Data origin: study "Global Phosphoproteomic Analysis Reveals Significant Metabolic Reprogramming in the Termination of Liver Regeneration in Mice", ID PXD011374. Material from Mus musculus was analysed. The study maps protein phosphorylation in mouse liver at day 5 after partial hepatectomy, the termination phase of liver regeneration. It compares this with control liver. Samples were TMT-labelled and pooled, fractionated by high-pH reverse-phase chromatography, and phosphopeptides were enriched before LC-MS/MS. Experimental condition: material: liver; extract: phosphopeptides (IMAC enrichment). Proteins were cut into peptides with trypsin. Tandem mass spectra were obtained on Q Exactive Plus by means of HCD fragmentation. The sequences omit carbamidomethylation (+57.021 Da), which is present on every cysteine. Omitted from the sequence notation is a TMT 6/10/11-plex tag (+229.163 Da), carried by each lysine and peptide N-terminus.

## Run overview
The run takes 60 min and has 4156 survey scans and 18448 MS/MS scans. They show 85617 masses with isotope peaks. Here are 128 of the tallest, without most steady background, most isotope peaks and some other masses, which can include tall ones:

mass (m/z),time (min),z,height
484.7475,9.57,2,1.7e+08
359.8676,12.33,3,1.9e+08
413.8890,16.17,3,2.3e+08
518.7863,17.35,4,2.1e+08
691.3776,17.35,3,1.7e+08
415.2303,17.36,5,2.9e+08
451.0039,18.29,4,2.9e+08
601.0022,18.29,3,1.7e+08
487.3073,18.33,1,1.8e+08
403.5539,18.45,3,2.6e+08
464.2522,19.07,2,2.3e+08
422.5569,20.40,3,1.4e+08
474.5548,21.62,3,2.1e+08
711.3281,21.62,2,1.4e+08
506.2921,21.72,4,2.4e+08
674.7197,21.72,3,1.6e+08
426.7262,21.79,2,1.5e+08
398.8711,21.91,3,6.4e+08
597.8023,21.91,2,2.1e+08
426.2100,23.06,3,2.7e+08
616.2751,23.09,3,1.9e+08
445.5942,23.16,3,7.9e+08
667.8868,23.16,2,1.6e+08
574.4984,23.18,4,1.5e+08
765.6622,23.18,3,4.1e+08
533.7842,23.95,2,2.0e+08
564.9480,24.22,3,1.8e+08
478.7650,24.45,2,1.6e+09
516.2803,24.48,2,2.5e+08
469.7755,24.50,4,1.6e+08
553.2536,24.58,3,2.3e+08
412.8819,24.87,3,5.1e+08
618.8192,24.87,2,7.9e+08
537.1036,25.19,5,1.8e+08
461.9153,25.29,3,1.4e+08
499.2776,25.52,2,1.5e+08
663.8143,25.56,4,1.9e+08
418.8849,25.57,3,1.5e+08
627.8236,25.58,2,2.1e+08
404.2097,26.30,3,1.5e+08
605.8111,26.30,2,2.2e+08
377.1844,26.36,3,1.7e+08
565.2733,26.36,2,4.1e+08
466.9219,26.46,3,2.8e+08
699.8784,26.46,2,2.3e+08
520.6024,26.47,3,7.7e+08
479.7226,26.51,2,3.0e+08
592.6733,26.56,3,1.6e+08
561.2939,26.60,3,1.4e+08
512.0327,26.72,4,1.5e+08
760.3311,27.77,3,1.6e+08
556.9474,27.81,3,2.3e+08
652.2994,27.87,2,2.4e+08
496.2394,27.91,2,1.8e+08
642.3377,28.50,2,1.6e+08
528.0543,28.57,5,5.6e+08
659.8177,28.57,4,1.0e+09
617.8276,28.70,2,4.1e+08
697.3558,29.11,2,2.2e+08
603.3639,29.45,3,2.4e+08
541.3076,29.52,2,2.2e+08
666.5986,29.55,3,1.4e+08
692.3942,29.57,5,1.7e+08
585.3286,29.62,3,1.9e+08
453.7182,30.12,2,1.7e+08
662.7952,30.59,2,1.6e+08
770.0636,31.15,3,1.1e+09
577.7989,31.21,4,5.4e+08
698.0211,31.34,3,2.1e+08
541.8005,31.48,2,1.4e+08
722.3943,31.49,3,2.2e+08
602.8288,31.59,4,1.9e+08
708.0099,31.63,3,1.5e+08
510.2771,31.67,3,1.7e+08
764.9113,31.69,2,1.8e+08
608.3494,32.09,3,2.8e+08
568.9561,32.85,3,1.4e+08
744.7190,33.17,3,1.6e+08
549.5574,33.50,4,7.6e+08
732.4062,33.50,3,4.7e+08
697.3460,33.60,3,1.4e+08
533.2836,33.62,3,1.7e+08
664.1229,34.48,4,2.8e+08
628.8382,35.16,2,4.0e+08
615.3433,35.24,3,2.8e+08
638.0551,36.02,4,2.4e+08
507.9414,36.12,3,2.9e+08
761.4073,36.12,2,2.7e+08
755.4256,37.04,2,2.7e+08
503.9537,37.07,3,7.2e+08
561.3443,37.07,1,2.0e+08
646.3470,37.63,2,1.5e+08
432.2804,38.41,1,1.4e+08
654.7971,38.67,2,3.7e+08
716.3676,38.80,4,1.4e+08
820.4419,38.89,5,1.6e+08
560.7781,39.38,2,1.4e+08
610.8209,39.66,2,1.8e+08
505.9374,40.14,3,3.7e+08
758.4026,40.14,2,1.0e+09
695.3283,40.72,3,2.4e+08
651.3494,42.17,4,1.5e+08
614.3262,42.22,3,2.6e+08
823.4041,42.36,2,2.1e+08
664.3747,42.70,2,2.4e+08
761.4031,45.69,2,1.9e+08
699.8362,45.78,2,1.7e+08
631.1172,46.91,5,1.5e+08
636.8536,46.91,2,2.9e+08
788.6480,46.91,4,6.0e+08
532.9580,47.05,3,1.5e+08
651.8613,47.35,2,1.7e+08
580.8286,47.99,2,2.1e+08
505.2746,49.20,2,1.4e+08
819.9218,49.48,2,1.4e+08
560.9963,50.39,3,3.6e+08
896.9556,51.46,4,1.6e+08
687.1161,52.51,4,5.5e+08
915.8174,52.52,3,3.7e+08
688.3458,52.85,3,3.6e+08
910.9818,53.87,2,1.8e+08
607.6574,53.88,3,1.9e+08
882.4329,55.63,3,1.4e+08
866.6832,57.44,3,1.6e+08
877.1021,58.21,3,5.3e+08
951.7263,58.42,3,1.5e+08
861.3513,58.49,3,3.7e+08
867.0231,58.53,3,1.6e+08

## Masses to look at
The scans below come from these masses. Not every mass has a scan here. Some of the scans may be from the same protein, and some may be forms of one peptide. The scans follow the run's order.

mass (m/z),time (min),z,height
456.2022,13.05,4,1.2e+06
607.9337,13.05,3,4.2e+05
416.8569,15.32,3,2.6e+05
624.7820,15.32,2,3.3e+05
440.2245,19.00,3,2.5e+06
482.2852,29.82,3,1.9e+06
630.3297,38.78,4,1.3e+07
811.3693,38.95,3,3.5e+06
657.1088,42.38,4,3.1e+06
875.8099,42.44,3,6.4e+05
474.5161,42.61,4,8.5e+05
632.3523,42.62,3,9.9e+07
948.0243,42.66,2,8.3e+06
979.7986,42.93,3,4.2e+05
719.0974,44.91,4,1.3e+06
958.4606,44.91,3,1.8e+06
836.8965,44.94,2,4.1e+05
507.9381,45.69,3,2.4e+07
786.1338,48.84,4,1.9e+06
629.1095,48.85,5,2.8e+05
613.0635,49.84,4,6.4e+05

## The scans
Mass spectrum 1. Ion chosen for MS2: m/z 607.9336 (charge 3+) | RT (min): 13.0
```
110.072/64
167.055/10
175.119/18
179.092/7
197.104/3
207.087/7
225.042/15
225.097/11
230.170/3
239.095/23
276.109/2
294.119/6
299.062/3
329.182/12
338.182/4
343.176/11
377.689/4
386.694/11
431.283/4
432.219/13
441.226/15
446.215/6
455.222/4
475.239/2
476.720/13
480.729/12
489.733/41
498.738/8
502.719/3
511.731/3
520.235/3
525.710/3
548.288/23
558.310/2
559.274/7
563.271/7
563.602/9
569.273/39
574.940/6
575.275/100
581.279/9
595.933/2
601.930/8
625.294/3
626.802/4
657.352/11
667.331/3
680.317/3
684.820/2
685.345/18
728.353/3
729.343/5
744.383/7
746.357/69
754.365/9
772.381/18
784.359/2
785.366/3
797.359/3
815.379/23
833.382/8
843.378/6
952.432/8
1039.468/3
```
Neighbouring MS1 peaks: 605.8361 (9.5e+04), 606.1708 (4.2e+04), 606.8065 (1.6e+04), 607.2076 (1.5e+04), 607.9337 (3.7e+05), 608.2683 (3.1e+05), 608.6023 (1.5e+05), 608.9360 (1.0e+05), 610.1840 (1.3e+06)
Shortlist:
* SSGSHSHS[Phospho]PSSHYR: 0.99
Peak assignments: immonium H = 110.072; y1 = 175.119; internal SH-CO = 197.104; internal SH-H2O = 207.087; internal SH = 225.097; whole tag = 230.170; y2 = 338.182; b5(2+) = 343.176; b6-H2O(2+) = 377.689; b6(2+) = 386.694; b7-H2O(2+) = 446.215; b7(2+) = 455.222; y3 = 475.239; y8-H3PO4(2+) = 476.720; b8-H3PO4(2+) = 489.733; y9-H3PO4(2+) = 520.235; y8(2+) = 525.710; b4 = 548.288; precursor-H3PO4(3+) = 575.275; precursor-H2O(3+) = 601.930; b11-H3PO4(2+) = 625.294; a5 = 657.352; b5-H2O = 667.331; b5 = 685.345; y6-H2O = 728.353; a6 = 744.383; y6 = 746.357; b6-H2O = 754.365; b6 = 772.381; y7-H3PO4 = 815.379; y8-H3PO4 = 952.432; y9-H3PO4 = 1039.468

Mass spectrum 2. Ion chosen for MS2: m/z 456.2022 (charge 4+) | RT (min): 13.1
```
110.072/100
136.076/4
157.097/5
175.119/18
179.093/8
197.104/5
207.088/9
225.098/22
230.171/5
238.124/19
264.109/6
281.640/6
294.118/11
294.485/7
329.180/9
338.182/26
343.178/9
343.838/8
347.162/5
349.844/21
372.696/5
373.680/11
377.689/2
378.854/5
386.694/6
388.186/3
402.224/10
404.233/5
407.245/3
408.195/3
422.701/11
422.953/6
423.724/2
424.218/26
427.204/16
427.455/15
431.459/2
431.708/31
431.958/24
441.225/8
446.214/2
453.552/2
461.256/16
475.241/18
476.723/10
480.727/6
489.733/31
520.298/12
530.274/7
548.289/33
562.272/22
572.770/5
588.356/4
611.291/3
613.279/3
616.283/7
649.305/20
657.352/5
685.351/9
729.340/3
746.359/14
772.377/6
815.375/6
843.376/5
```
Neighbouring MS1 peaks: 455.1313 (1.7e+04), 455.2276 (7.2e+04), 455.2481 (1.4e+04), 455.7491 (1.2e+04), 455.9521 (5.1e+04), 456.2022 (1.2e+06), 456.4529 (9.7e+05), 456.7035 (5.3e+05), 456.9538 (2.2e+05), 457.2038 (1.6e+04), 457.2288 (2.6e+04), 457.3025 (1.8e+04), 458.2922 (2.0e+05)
Same neutral mass as scan 1, at another charge and at about the same time. Shared peaks include that scan's b5, b5(2+), b6, b6(2+), y1, y2, y3 and y6.
Shortlist:
* SSGSHSHS[Phospho]PSSHYR: 0.99
Peak assignments: immonium H = 110.072; immonium Y = 136.076; y1 = 175.119; internal SH-CO = 197.104; internal SH-H2O = 207.088; internal SH = 225.098; whole tag = 230.171; y3(2+) = 238.124; y4(2+) = 281.640; y2 = 338.182; b5(2+) = 343.178; y6(2+) = 373.680; b6-H2O(2+) = 377.689; b6(2+) = 386.694; b2 = 404.233; y7-H3PO4(2+) = 408.195; precursor-H3PO4(4+) = 431.708; precursor-H3PO4(4+) iso1 = 431.958; b7-H2O(2+) = 446.214; b3 = 461.256; y3 = 475.241; y8-H3PO4(2+) = 476.723; b8-H3PO4(2+) = 489.733; b4-H2O = 530.274; b4 = 548.289; y4 = 562.272; y5 = 649.305; a5 = 657.352; b5 = 685.351; y6-NH3 = 729.340; y6 = 746.359; b6 = 772.377; y7-H3PO4 = 815.375

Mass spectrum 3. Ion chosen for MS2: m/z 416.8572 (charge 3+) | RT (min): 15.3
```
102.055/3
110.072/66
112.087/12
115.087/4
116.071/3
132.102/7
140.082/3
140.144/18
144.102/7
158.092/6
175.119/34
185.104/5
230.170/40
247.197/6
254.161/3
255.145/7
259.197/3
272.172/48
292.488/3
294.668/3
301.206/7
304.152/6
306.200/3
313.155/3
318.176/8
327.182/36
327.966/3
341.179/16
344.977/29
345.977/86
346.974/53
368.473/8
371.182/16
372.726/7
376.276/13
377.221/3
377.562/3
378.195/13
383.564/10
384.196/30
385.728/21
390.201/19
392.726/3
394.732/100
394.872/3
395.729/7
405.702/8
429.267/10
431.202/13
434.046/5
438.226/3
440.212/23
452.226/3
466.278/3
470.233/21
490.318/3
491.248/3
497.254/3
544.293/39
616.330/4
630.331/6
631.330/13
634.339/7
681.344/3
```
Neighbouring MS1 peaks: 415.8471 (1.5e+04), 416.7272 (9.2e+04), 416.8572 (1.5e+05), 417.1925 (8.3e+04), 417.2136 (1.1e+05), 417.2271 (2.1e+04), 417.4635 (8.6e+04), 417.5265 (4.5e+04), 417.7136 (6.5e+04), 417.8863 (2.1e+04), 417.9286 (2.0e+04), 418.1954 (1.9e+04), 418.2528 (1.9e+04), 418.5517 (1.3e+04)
Shortlist:
* AQDHES[Phospho]PR: 0.99
Peak assignments: immonium E = 102.055; immonium H = 110.072; immonium R-NH3 = 112.087; y1-NH3 = 158.092; y1 = 175.119; whole tag = 230.170; y2-H2O = 254.161; y2-NH3 = 255.145; y2 = 272.172; b1 = 301.206; y5-H3PO4(2+) = 304.152; b4(2+) = 341.179; precursor-H3PO4(3+) = 384.196; b5(2+) = 405.702; b2 = 429.267; b6-H3PO4(2+) = 440.212; y4-H3PO4 = 470.233; b3 = 544.293; b4 = 681.344

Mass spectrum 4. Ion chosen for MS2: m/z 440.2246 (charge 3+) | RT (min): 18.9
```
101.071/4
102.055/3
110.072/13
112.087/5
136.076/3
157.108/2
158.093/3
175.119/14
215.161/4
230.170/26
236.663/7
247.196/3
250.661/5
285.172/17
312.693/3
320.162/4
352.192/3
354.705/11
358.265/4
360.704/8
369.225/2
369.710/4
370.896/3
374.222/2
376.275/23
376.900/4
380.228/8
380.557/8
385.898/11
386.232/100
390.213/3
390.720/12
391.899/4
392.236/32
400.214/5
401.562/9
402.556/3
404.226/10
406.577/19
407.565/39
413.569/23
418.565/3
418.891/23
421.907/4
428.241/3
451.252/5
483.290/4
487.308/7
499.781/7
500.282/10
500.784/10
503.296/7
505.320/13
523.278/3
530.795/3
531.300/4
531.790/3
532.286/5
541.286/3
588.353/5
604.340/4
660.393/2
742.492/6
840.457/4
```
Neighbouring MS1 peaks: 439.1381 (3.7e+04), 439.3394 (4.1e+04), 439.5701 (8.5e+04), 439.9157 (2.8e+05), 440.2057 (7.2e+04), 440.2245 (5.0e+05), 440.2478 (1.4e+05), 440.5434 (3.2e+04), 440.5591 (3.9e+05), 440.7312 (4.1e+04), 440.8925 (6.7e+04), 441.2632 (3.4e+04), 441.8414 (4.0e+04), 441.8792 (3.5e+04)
Shortlist:
* S[Phospho]QHRPTQR: 0.30
Peak assignments: immonium Q = 101.071; immonium H = 110.072; immonium R-NH3 = 112.087; y1-H2O = 157.108; y1-NH3 = 158.093; y1 = 175.119; whole tag = 230.170; b4-H3PO4(2+) = 360.704; y3 = 404.226; precursor-H3PO4(3+) = 407.565

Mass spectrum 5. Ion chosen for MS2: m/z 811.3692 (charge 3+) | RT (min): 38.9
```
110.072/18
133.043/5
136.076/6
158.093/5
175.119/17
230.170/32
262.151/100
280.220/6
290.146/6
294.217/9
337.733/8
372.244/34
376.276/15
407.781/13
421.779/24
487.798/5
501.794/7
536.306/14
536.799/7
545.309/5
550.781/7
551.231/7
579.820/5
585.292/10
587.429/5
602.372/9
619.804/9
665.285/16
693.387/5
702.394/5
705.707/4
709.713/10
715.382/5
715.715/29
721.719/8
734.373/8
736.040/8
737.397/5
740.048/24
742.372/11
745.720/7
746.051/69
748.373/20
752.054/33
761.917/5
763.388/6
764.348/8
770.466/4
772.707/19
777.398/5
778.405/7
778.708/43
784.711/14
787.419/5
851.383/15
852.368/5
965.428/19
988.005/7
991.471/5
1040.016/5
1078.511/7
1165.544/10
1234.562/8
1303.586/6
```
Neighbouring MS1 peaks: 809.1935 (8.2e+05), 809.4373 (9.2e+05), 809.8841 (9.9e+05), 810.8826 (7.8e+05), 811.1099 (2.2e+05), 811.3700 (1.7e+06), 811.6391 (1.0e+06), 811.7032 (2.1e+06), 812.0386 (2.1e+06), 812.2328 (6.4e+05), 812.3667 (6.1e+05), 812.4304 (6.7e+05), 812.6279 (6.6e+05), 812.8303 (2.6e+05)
Shortlist:
* KSS[Phospho]VCS[Phospho]SLNSVNSSDSR: 0.85
* KS[Phospho]SVCS[Phospho]SLNSVNSSDSR: 0.05
* KSS[Phospho]VCSS[Phospho]LNSVNSSDSR: 0.05
Localization is not certain.
Peak assignments (first sequence): immonium C(cam) = 133.043; y1-NH3 = 158.093; y1 = 175.119; whole tag = 230.170; y2 = 262.151; b1(2+) = 294.217; b2(2+) = 337.733; b3-H3PO4(2+) = 372.244; b4-H3PO4(2+) = 421.779; b5-H3PO4(2+) = 501.794; b5(2+) = 550.781; b6-H3PO4(2+) = 585.292; b1 = 587.429; y6 = 665.285; b9-H3PO4(2+) = 742.372; y7 = 764.348; precursor-H3PO4(3+) = 778.708; y8 = 851.383; y9 = 965.428; y10 = 1078.511; y11 = 1165.544; y12-H3PO4 = 1234.562

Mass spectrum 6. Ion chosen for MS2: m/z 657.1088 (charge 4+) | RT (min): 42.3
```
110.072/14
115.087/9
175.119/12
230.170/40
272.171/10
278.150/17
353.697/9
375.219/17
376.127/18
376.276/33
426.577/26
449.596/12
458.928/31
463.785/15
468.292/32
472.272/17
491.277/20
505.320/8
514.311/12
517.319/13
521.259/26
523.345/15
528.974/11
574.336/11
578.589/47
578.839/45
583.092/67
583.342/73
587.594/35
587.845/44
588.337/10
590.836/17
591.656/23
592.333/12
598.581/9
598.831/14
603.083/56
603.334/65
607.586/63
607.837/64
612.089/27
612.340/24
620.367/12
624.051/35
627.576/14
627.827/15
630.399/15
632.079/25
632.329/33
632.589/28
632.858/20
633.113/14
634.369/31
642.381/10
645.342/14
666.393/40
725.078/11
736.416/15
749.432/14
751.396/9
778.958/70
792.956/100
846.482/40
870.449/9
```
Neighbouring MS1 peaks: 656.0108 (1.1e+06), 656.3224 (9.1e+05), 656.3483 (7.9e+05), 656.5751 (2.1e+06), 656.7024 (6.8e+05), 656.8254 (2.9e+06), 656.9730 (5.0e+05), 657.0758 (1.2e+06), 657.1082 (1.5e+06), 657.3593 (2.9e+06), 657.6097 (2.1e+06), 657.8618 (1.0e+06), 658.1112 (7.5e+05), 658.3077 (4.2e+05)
Shortlist:
* SSILQHERPPPLPPT[Phospho]PTPVPR: 0.98
Peak assignments: immonium H = 110.072; y1 = 175.119; whole tag = 230.170; y2 = 272.171; y7-H3PO4(2+) = 375.219; internal PPT[Phospho] = 376.127; b9(3+) = 426.577; b10(3+) = 458.928; y4 = 468.292; y9-H3PO4(2+) = 472.272; b11(3+) = 491.277; b3 = 517.319; y9(2+) = 521.259; b12(3+) = 528.974; b8(2+) = 590.836; b4 = 630.399; y6 = 666.393; b11(2+) = 736.416; y7-H3PO4 = 749.432; b12(2+) = 792.956; y8-H3PO4 = 846.482

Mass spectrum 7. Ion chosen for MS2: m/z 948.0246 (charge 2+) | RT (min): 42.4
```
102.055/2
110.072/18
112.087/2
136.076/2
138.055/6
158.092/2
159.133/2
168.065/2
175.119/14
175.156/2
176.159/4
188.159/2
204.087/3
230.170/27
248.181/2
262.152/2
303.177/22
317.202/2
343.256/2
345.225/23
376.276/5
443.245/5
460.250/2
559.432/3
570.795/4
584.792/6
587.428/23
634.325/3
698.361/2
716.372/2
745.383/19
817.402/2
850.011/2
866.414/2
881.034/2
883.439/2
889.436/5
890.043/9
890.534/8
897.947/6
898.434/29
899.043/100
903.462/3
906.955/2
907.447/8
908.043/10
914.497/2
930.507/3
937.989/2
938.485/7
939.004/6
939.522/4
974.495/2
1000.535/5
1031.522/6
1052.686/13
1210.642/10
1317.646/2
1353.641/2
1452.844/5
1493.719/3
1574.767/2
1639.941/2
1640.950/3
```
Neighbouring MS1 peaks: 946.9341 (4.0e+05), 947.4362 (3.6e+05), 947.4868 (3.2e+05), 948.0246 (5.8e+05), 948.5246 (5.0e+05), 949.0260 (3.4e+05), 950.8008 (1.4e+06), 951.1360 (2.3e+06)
Shortlist:
* KPLSVS[Phospho]PSTDGLR: 0.80
* KPLS[Phospho]VSPSTDGLR: 0.10
Localization is not certain.
Peak assignments (first sequence): immonium R-NH3 = 112.087; y1-NH3 = 158.092; y1 = 175.119; whole tag = 230.170; y3 = 345.225; y4 = 460.250; a1 = 559.432; b1 = 587.428; y7 = 745.383; precursor-H3PO4(2+) = 899.043; b6-H3PO4 = 1052.686; y12-H3PO4 = 1210.642; b10-H3PO4 = 1452.844

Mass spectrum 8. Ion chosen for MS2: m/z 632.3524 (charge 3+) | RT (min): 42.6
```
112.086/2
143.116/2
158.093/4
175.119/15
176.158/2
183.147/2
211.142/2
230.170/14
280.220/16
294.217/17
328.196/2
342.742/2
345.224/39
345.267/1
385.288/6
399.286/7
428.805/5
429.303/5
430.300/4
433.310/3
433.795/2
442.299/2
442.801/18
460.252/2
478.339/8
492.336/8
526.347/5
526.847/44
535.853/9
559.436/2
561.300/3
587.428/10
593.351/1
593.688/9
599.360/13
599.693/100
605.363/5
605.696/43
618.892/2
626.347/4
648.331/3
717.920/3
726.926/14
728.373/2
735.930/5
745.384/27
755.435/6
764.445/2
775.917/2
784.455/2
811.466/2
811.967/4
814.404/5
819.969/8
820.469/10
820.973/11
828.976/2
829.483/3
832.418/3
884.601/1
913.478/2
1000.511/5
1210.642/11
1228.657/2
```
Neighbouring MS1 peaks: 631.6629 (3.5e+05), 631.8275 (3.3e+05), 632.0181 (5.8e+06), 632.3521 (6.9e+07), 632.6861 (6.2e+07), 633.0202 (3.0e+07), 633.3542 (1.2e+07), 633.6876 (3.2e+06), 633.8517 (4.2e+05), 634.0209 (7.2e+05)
Shortlist:
* KPLSVS[Phospho]PSTDGLR: 0.99
Peak assignments: immonium R-NH3 = 112.086; y1-NH3 = 158.093; y1 = 175.119; internal PL-CO = 183.147; internal PL = 211.142; whole tag = 230.170; b1(2+) = 294.217; y3-NH3 = 328.196; b2(2+) = 342.742; y3 = 345.224; b3(2+) = 399.286; b4-H2O(2+) = 433.795; b4(2+) = 442.801; y4 = 460.252; b5(2+) = 492.336; b6-H3PO4(2+) = 526.847; a1 = 559.436; y5 = 561.300; b1 = 587.428; precursor-H3PO4(3+) = 599.693; b8-H3PO4(2+) = 618.892; precursor-H2O(3+) = 626.347; y6 = 648.331; b10-H3PO4(2+) = 726.926; y7 = 745.384; b11-H3PO4(2+) = 755.435; b10(2+) = 775.917; y8-H3PO4 = 814.404; b4 = 884.601; y9-H3PO4 = 913.478; y10-H3PO4 = 1000.511; y12-H3PO4 = 1210.642

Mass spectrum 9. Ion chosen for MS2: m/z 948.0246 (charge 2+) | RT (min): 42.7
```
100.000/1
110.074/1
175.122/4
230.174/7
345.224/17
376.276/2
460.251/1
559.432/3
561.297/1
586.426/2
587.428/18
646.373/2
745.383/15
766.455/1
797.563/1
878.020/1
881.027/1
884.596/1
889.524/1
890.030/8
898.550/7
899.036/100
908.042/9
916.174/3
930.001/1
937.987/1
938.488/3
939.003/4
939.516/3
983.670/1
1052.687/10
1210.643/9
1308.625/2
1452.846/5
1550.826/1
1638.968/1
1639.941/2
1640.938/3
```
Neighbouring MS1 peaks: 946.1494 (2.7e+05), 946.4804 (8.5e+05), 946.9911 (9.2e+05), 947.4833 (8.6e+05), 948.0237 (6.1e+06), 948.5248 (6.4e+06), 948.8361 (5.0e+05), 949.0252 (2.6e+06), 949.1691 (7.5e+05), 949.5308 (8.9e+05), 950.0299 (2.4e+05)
The same neutral mass as scan 8, in a different charge state and at about the same time. Recurring here: scan 8's b1, b4, y3, y4, y5 and y7.
Shortlist:
* KPLSVS[Phospho]PSTDGLR: 0.99
Peak assignments: y3 = 345.224; y4 = 460.251; a1 = 559.432; y5 = 561.297; b1 = 587.428; y7 = 745.383; b3 = 797.563; b4 = 884.596; precursor-H3PO4(2+) = 899.036; precursor-NH3(2+) = 939.516; b5 = 983.670; b6-H3PO4 = 1052.687; y12-H3PO4 = 1210.643; y12 = 1308.625; b10-H3PO4 = 1452.846; b10 = 1550.826

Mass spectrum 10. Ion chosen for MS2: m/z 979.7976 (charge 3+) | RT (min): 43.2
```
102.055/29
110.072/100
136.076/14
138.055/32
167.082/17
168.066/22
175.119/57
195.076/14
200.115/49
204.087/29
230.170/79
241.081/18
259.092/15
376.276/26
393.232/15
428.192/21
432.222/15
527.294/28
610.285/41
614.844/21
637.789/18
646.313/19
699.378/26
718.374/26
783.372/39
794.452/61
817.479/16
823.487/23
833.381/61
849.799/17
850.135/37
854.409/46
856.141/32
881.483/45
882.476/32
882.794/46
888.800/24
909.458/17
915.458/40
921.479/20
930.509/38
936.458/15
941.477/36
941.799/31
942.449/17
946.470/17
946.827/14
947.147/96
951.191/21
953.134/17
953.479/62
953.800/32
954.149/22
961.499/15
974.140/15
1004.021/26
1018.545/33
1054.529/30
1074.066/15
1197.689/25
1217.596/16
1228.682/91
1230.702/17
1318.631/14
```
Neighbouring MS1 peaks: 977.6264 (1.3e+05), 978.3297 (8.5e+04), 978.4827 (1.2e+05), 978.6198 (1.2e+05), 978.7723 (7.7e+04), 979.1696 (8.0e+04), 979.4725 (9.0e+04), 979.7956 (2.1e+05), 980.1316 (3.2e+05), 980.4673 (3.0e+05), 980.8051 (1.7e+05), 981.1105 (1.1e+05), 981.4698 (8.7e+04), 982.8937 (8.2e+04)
Shortlist:
* YGCPGS[Phospho]PSQELSHPLHSPGLPAPSR: 0.90
Peak assignments: immonium E = 102.055; immonium H = 110.072; immonium Y = 136.076; y1 = 175.119; whole tag = 230.170; b1 = 393.232; y5 = 527.294; b3 = 610.285; y12(2+) = 614.844; y14-NH3(2+) = 718.374; y8 = 794.452; b6-H3PO4 = 833.381; y9 = 881.483; precursor-H3PO4(3+) = 947.147; y19(2+) = 1004.021; y10 = 1018.545; y12 = 1228.682

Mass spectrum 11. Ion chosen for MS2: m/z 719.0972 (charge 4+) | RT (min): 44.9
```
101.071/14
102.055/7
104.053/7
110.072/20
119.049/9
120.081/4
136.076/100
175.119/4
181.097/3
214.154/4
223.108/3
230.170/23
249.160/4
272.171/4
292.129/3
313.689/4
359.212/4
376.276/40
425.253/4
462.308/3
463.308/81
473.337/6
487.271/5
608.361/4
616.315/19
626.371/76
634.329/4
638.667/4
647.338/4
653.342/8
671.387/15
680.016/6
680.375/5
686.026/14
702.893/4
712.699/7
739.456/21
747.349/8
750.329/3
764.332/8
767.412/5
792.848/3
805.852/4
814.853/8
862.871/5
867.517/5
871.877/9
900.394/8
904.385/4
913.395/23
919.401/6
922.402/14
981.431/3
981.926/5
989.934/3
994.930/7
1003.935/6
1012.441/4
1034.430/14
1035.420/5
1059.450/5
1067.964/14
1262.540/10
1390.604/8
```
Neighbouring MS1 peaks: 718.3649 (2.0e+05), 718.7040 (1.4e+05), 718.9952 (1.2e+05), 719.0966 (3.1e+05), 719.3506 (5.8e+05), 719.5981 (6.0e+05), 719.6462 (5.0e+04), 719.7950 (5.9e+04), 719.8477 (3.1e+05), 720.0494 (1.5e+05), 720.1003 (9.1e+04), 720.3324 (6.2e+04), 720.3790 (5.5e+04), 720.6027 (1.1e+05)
Shortlist:
* EQEMGDDLDQHTNTYQIYSK: 0.99
Peak assignments: immonium Q = 101.071; immonium E = 102.055; immonium M = 104.053; immonium H = 110.072; immonium Y = 136.076; whole tag = 230.170; internal YQ = 292.129; y3(2+) = 313.689; b1 = 359.212; y1 = 376.276; y5-H2O(2+) = 425.253; y2 = 463.308; b2 = 487.271; y3-H2O = 608.361; b3 = 616.315; y3 = 626.371; y4 = 739.456; b4 = 747.349; b11(2+) = 764.332; b12-H2O(2+) = 805.852; b12(2+) = 814.853; b13-H2O(2+) = 862.871; y5 = 867.517; b13(2+) = 871.877; b14-H2O(2+) = 913.395; b6 = 919.401; b14(2+) = 922.402; b15-H2O(2+) = 994.930; b15(2+) = 1003.935; b7 = 1034.430; b16-NH3(2+) = 1059.450; b16(2+) = 1067.964; b9 = 1262.540; b10 = 1390.604

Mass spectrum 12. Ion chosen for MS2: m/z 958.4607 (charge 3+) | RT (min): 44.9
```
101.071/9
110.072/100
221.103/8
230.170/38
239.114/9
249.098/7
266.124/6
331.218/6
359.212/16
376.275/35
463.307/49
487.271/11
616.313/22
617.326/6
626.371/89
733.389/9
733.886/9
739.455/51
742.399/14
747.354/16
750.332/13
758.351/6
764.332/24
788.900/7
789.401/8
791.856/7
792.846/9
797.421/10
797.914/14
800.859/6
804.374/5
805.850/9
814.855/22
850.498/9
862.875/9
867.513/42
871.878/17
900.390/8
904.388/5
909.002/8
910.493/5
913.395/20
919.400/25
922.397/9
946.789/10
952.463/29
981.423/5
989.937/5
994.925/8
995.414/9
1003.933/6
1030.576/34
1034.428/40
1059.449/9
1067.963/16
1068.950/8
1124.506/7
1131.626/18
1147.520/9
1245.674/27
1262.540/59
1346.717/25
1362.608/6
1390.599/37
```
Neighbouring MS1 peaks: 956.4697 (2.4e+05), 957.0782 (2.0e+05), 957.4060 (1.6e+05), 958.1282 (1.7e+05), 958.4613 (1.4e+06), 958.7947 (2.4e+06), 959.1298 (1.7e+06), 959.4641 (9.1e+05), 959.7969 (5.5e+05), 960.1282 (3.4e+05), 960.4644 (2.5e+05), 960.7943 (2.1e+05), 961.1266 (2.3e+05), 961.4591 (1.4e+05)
Same neutral mass as scan 11, at another charge and at about the same time. Shared peaks include that scan's b14(2+), b15(2+), b16(2+), y1, y2, y3, y4 and y5.
Shortlist:
* EQEMGDDLDQHTNTYQIYSK: 0.99
Peak assignments: immonium Q = 101.071; immonium H = 110.072; internal HT-H2O = 221.103; whole tag = 230.170; internal HT = 239.114; internal QH = 266.124; a1 = 331.218; b1 = 359.212; y1 = 376.275; y2 = 463.307; b2 = 487.271; b3 = 616.313; y3 = 626.371; y10-H2O(2+) = 733.389; y10-H2O(2+) iso1 = 733.886; y4 = 739.455; b4 = 747.354; b11(2+) = 764.332; y11-H2O(2+) = 797.421; b5 = 804.374; b12-H2O(2+) = 805.850; b12(2+) = 814.855; b13-H2O(2+) = 862.875; y5 = 867.513; b13(2+) = 871.878; b14-H2O(2+) = 913.395; b6 = 919.400; b14(2+) = 922.397; precursor-H2O(3+) = 952.463; b15-H2O(2+) = 994.925; b15-NH3(2+) = 995.414; b15(2+) = 1003.933; y6 = 1030.576; b7 = 1034.428; b16-NH3(2+) = 1059.449; b16(2+) = 1067.963; b17(2+) = 1124.506; y7 = 1131.626; b8 = 1147.520; y8 = 1245.674; b9 = 1262.540; y9 = 1346.717; a10 = 1362.608; b10 = 1390.599

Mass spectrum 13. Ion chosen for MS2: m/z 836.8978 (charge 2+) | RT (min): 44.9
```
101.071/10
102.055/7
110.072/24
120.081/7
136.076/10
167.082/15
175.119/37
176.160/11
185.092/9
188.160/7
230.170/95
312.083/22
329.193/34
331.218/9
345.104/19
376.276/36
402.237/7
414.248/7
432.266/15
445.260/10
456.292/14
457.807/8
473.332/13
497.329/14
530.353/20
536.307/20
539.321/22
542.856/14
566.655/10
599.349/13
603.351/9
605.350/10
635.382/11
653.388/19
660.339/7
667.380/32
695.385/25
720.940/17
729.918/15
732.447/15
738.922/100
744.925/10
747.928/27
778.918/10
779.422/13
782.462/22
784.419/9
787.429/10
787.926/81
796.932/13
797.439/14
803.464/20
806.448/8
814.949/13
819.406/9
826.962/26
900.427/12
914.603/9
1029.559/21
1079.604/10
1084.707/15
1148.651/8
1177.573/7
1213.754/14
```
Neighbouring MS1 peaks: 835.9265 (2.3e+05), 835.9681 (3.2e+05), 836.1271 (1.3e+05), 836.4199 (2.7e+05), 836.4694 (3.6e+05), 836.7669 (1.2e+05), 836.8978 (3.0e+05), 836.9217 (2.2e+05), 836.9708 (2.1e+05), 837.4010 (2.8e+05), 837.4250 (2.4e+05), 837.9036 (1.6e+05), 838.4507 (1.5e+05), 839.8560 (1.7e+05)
Shortlist:
* TTPLAS[Phospho]PSLS[Phospho]PGR: 0.70
* TTPLAS[Phospho]PS[Phospho]LSPGR: 0.15
Localization is not certain.
Peak assignments (first sequence): y1 = 175.119; whole tag = 230.170; y3 = 329.193; b1 = 331.218; b2-H2O = 414.248; b2 = 432.266; y7-H3PO4 = 695.385; b6-H3PO4 = 782.462; precursor-H3PO4(2+) = 787.926

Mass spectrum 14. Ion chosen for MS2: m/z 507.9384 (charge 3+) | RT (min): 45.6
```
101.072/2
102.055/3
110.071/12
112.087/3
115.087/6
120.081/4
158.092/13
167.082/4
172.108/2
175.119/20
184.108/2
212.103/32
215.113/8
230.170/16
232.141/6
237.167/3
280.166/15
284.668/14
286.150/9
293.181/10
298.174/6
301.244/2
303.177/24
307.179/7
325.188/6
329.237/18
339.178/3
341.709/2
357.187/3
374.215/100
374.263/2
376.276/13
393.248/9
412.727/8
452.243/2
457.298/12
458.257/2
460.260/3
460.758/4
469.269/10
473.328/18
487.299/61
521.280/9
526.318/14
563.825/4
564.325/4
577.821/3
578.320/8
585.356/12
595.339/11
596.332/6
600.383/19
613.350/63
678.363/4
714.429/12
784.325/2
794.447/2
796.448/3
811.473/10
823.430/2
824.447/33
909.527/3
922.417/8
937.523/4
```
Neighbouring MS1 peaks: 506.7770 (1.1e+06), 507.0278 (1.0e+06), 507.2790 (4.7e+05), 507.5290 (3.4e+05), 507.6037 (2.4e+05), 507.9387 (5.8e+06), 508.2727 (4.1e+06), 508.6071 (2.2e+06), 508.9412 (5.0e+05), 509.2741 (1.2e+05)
Shortlist:
* VQS[Phospho]SPNLLAAGR: 0.65
* VQSS[Phospho]PNLLAAGR: 0.30
Localization is not certain.
Peak assignments (first sequence): immonium Q = 101.072; immonium R-NH3 = 112.087; y1-NH3 = 158.092; y1 = 175.119; internal PN-CO = 184.108; internal PN = 212.103; y2-NH3 = 215.113; whole tag = 230.170; y2 = 232.141; y3-NH3 = 286.150; a1 = 301.244; y3 = 303.177; internal PNL = 325.188; b1 = 329.237; y4-NH3 = 357.187; y4 = 374.215; b2 = 457.298; y5 = 487.299; b3-H3PO4 = 526.318; y6 = 600.383; b4-H3PO4 = 613.350; y7 = 714.429; y8-NH3 = 794.447; y8 = 811.473; b6-H3PO4 = 824.447; b6 = 922.417; b7-H3PO4 = 937.523

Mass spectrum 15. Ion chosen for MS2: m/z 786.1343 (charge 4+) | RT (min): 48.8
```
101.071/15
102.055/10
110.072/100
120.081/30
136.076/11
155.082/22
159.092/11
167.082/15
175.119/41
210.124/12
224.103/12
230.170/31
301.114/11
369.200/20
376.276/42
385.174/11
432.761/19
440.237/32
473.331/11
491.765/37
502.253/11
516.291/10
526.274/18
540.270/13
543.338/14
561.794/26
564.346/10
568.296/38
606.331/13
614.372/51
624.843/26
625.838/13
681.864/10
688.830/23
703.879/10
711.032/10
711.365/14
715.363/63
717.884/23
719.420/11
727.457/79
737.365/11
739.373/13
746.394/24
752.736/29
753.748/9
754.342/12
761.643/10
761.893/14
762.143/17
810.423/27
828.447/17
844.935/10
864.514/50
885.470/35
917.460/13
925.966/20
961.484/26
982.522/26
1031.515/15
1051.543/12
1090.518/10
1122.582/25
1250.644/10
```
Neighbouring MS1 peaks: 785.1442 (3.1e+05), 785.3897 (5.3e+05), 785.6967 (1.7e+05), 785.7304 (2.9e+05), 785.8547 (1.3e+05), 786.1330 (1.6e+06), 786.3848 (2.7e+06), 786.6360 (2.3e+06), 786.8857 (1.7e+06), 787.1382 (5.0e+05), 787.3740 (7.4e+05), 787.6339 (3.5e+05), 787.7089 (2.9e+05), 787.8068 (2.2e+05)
Shortlist:
* EIAAIHPGTEWGQSSGAAS[Phospho]PGLFQAGHR: 0.99
Peak assignments: immonium Q = 101.071; immonium E = 102.055; immonium H = 110.072; immonium F = 120.081; internal PG = 155.082; immonium W = 159.092; y1 = 175.119; whole tag = 230.170; y3 = 369.200; internal PGTE = 385.174; b6(2+) = 432.761; y4 = 440.237; y9(2+) = 491.765; y10-H3PO4(2+) = 526.274; b3 = 543.338; y11-H3PO4(2+) = 561.794; y5 = 568.296; b4 = 614.372; b10(2+) = 624.843; y6 = 715.363; b11(2+) = 717.884; b5 = 727.457; b12(2+) = 746.394; precursor-H3PO4(4+) = 761.643; precursor-H3PO4(4+) iso1 = 761.893; precursor-H3PO4(4+) iso2 = 762.143; b13(2+) = 810.423; y7 = 828.447; b14-H2O(2+) = 844.935; b6 = 864.514; y8 = 885.470; b16-NH3(2+) = 917.460; b16(2+) = 925.966; b17(2+) = 961.484; y9 = 982.522; b19-H3PO4(2+) = 1031.515; y10-H3PO4 = 1051.543; y22-H3PO4(2+) = 1090.518; y11-H3PO4 = 1122.582; y13-H3PO4 = 1250.644

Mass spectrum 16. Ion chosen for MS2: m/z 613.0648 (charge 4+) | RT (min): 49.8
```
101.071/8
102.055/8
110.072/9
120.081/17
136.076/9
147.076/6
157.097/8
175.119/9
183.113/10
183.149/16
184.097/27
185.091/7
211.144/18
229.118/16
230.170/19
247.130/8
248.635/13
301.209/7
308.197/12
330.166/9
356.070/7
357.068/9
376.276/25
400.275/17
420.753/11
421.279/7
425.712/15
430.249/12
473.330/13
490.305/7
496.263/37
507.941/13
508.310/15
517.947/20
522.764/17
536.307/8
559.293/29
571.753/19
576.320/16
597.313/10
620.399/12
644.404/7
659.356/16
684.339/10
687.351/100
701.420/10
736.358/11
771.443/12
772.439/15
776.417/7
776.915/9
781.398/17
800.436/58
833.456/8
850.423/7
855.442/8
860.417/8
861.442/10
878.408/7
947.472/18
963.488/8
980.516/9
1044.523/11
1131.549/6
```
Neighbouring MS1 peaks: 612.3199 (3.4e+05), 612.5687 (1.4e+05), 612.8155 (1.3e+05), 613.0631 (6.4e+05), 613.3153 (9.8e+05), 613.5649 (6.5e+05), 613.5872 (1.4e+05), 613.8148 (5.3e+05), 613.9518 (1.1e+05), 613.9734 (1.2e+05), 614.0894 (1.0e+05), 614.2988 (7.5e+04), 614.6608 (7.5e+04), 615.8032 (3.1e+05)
Shortlist:
* AEEQLPPLLSPPS[Phospho]PSTPHSR: 0.99
Peak assignments: immonium Q = 101.071; immonium E = 102.055; immonium H = 110.072; internal SP-CO = 157.097; y1 = 175.119; internal LP-CO = 183.149; internal SP = 185.091; internal LP = 211.144; whole tag = 230.170; y4(2+) = 248.635; b1 = 301.209; internal LPP = 308.197; internal LPPL = 421.279; y8-H3PO4(2+) = 425.712; b2 = 430.249; y4 = 496.263; internal PPLLS = 508.310; y10-H3PO4(2+) = 522.764; b3 = 559.293; y10(2+) = 571.753; y5 = 597.313; a4 = 659.356; y6 = 684.339; b4 = 687.351; a5 = 772.439; y15-H3PO4(2+) = 776.417; y15-H3PO4(2+) iso1 = 776.915; y7 = 781.398; b5 = 800.436; y8-H3PO4 = 850.423; y9-H3PO4 = 947.472; y10-H3PO4 = 1044.523; y11-H3PO4 = 1131.549

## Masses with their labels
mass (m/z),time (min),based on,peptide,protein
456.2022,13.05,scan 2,SSGSHSHS[Phospho]PSSHYR,Mtss1
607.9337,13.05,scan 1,SSGSHSHS[Phospho]PSSHYR,Mtss1
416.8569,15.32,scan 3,AQDHES[Phospho]PR,a variant or close relative of Sorbs2
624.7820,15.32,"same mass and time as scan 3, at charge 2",AQDHES[Phospho]PR,a variant or close relative of Sorbs2
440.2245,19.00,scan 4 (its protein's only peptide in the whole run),S[Phospho]QHRPTQR (only a guess),"Pknox2, if the peptide is right (rests on one peptide)"
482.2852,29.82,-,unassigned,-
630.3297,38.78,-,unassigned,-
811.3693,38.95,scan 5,KSS[Phospho]VCS[Phospho]SLNSVNSSDSR (site uncertain),Mtss1
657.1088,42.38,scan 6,SSILQHERPPPLPPT[Phospho]PTPVPR,Sorbs2 (or a close relative)
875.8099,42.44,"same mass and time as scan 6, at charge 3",SSILQHERPPPLPPT[Phospho]PTPVPR,Sorbs2 (or a close relative)
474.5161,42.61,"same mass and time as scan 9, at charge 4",KPLSVS[Phospho]PSTDGLR,Sorbs2 (or a close relative)
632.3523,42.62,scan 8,KPLSVS[Phospho]PSTDGLR,Sorbs2 (or a close relative)
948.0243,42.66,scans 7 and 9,KPLSVS[Phospho]PSTDGLR,Sorbs2 (or a close relative)
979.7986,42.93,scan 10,YGCPGS[Phospho]PSQELSHPLHSPGLPAPSR,Mprip
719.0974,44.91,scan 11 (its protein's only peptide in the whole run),EQEMGDDLDQHTNTYQIYSK,Gm4952 (rests on one peptide)
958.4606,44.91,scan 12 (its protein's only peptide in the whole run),EQEMGDDLDQHTNTYQIYSK,Gm4952 (rests on one peptide)
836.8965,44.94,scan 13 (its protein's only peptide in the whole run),TTPLAS[Phospho]PSLS[Phospho]PGR (site uncertain),Ahctf1 (rests on one peptide)
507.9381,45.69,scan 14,VQS[Phospho]SPNLLAAGR (site uncertain),Sorbs2 (or a close relative)
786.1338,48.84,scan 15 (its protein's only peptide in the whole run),EIAAIHPGTEWGQSSGAAS[Phospho]PGLFQAGHR,Numb (rests on one peptide)
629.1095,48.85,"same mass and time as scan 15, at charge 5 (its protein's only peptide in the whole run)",EIAAIHPGTEWGQSSGAAS[Phospho]PGLFQAGHR,Numb (rests on one peptide)
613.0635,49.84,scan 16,AEEQLPPLLSPPS[Phospho]PSTPHSR,Mprip

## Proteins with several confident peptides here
- Scans 1, 2 and 5: 2 peptides of Protein MTSS 1 (Mtss1, Q8R1S4). These scans cover residues 274-304 of its 759 residues.
- Scans 3, 6, 7, 8, 9 and 14: 4 peptides of Isoform 2 of Sorbin and SH3 domain-containing protein 2 (Sorbs2, Q3UTJ2-2) or of its close relatives.
- Scans 10 and 16: 2 peptides of Myosin phosphatase Rho interacting protein (Mprip, F6RND9). These scans cover residues 148-192 of its 1010 residues.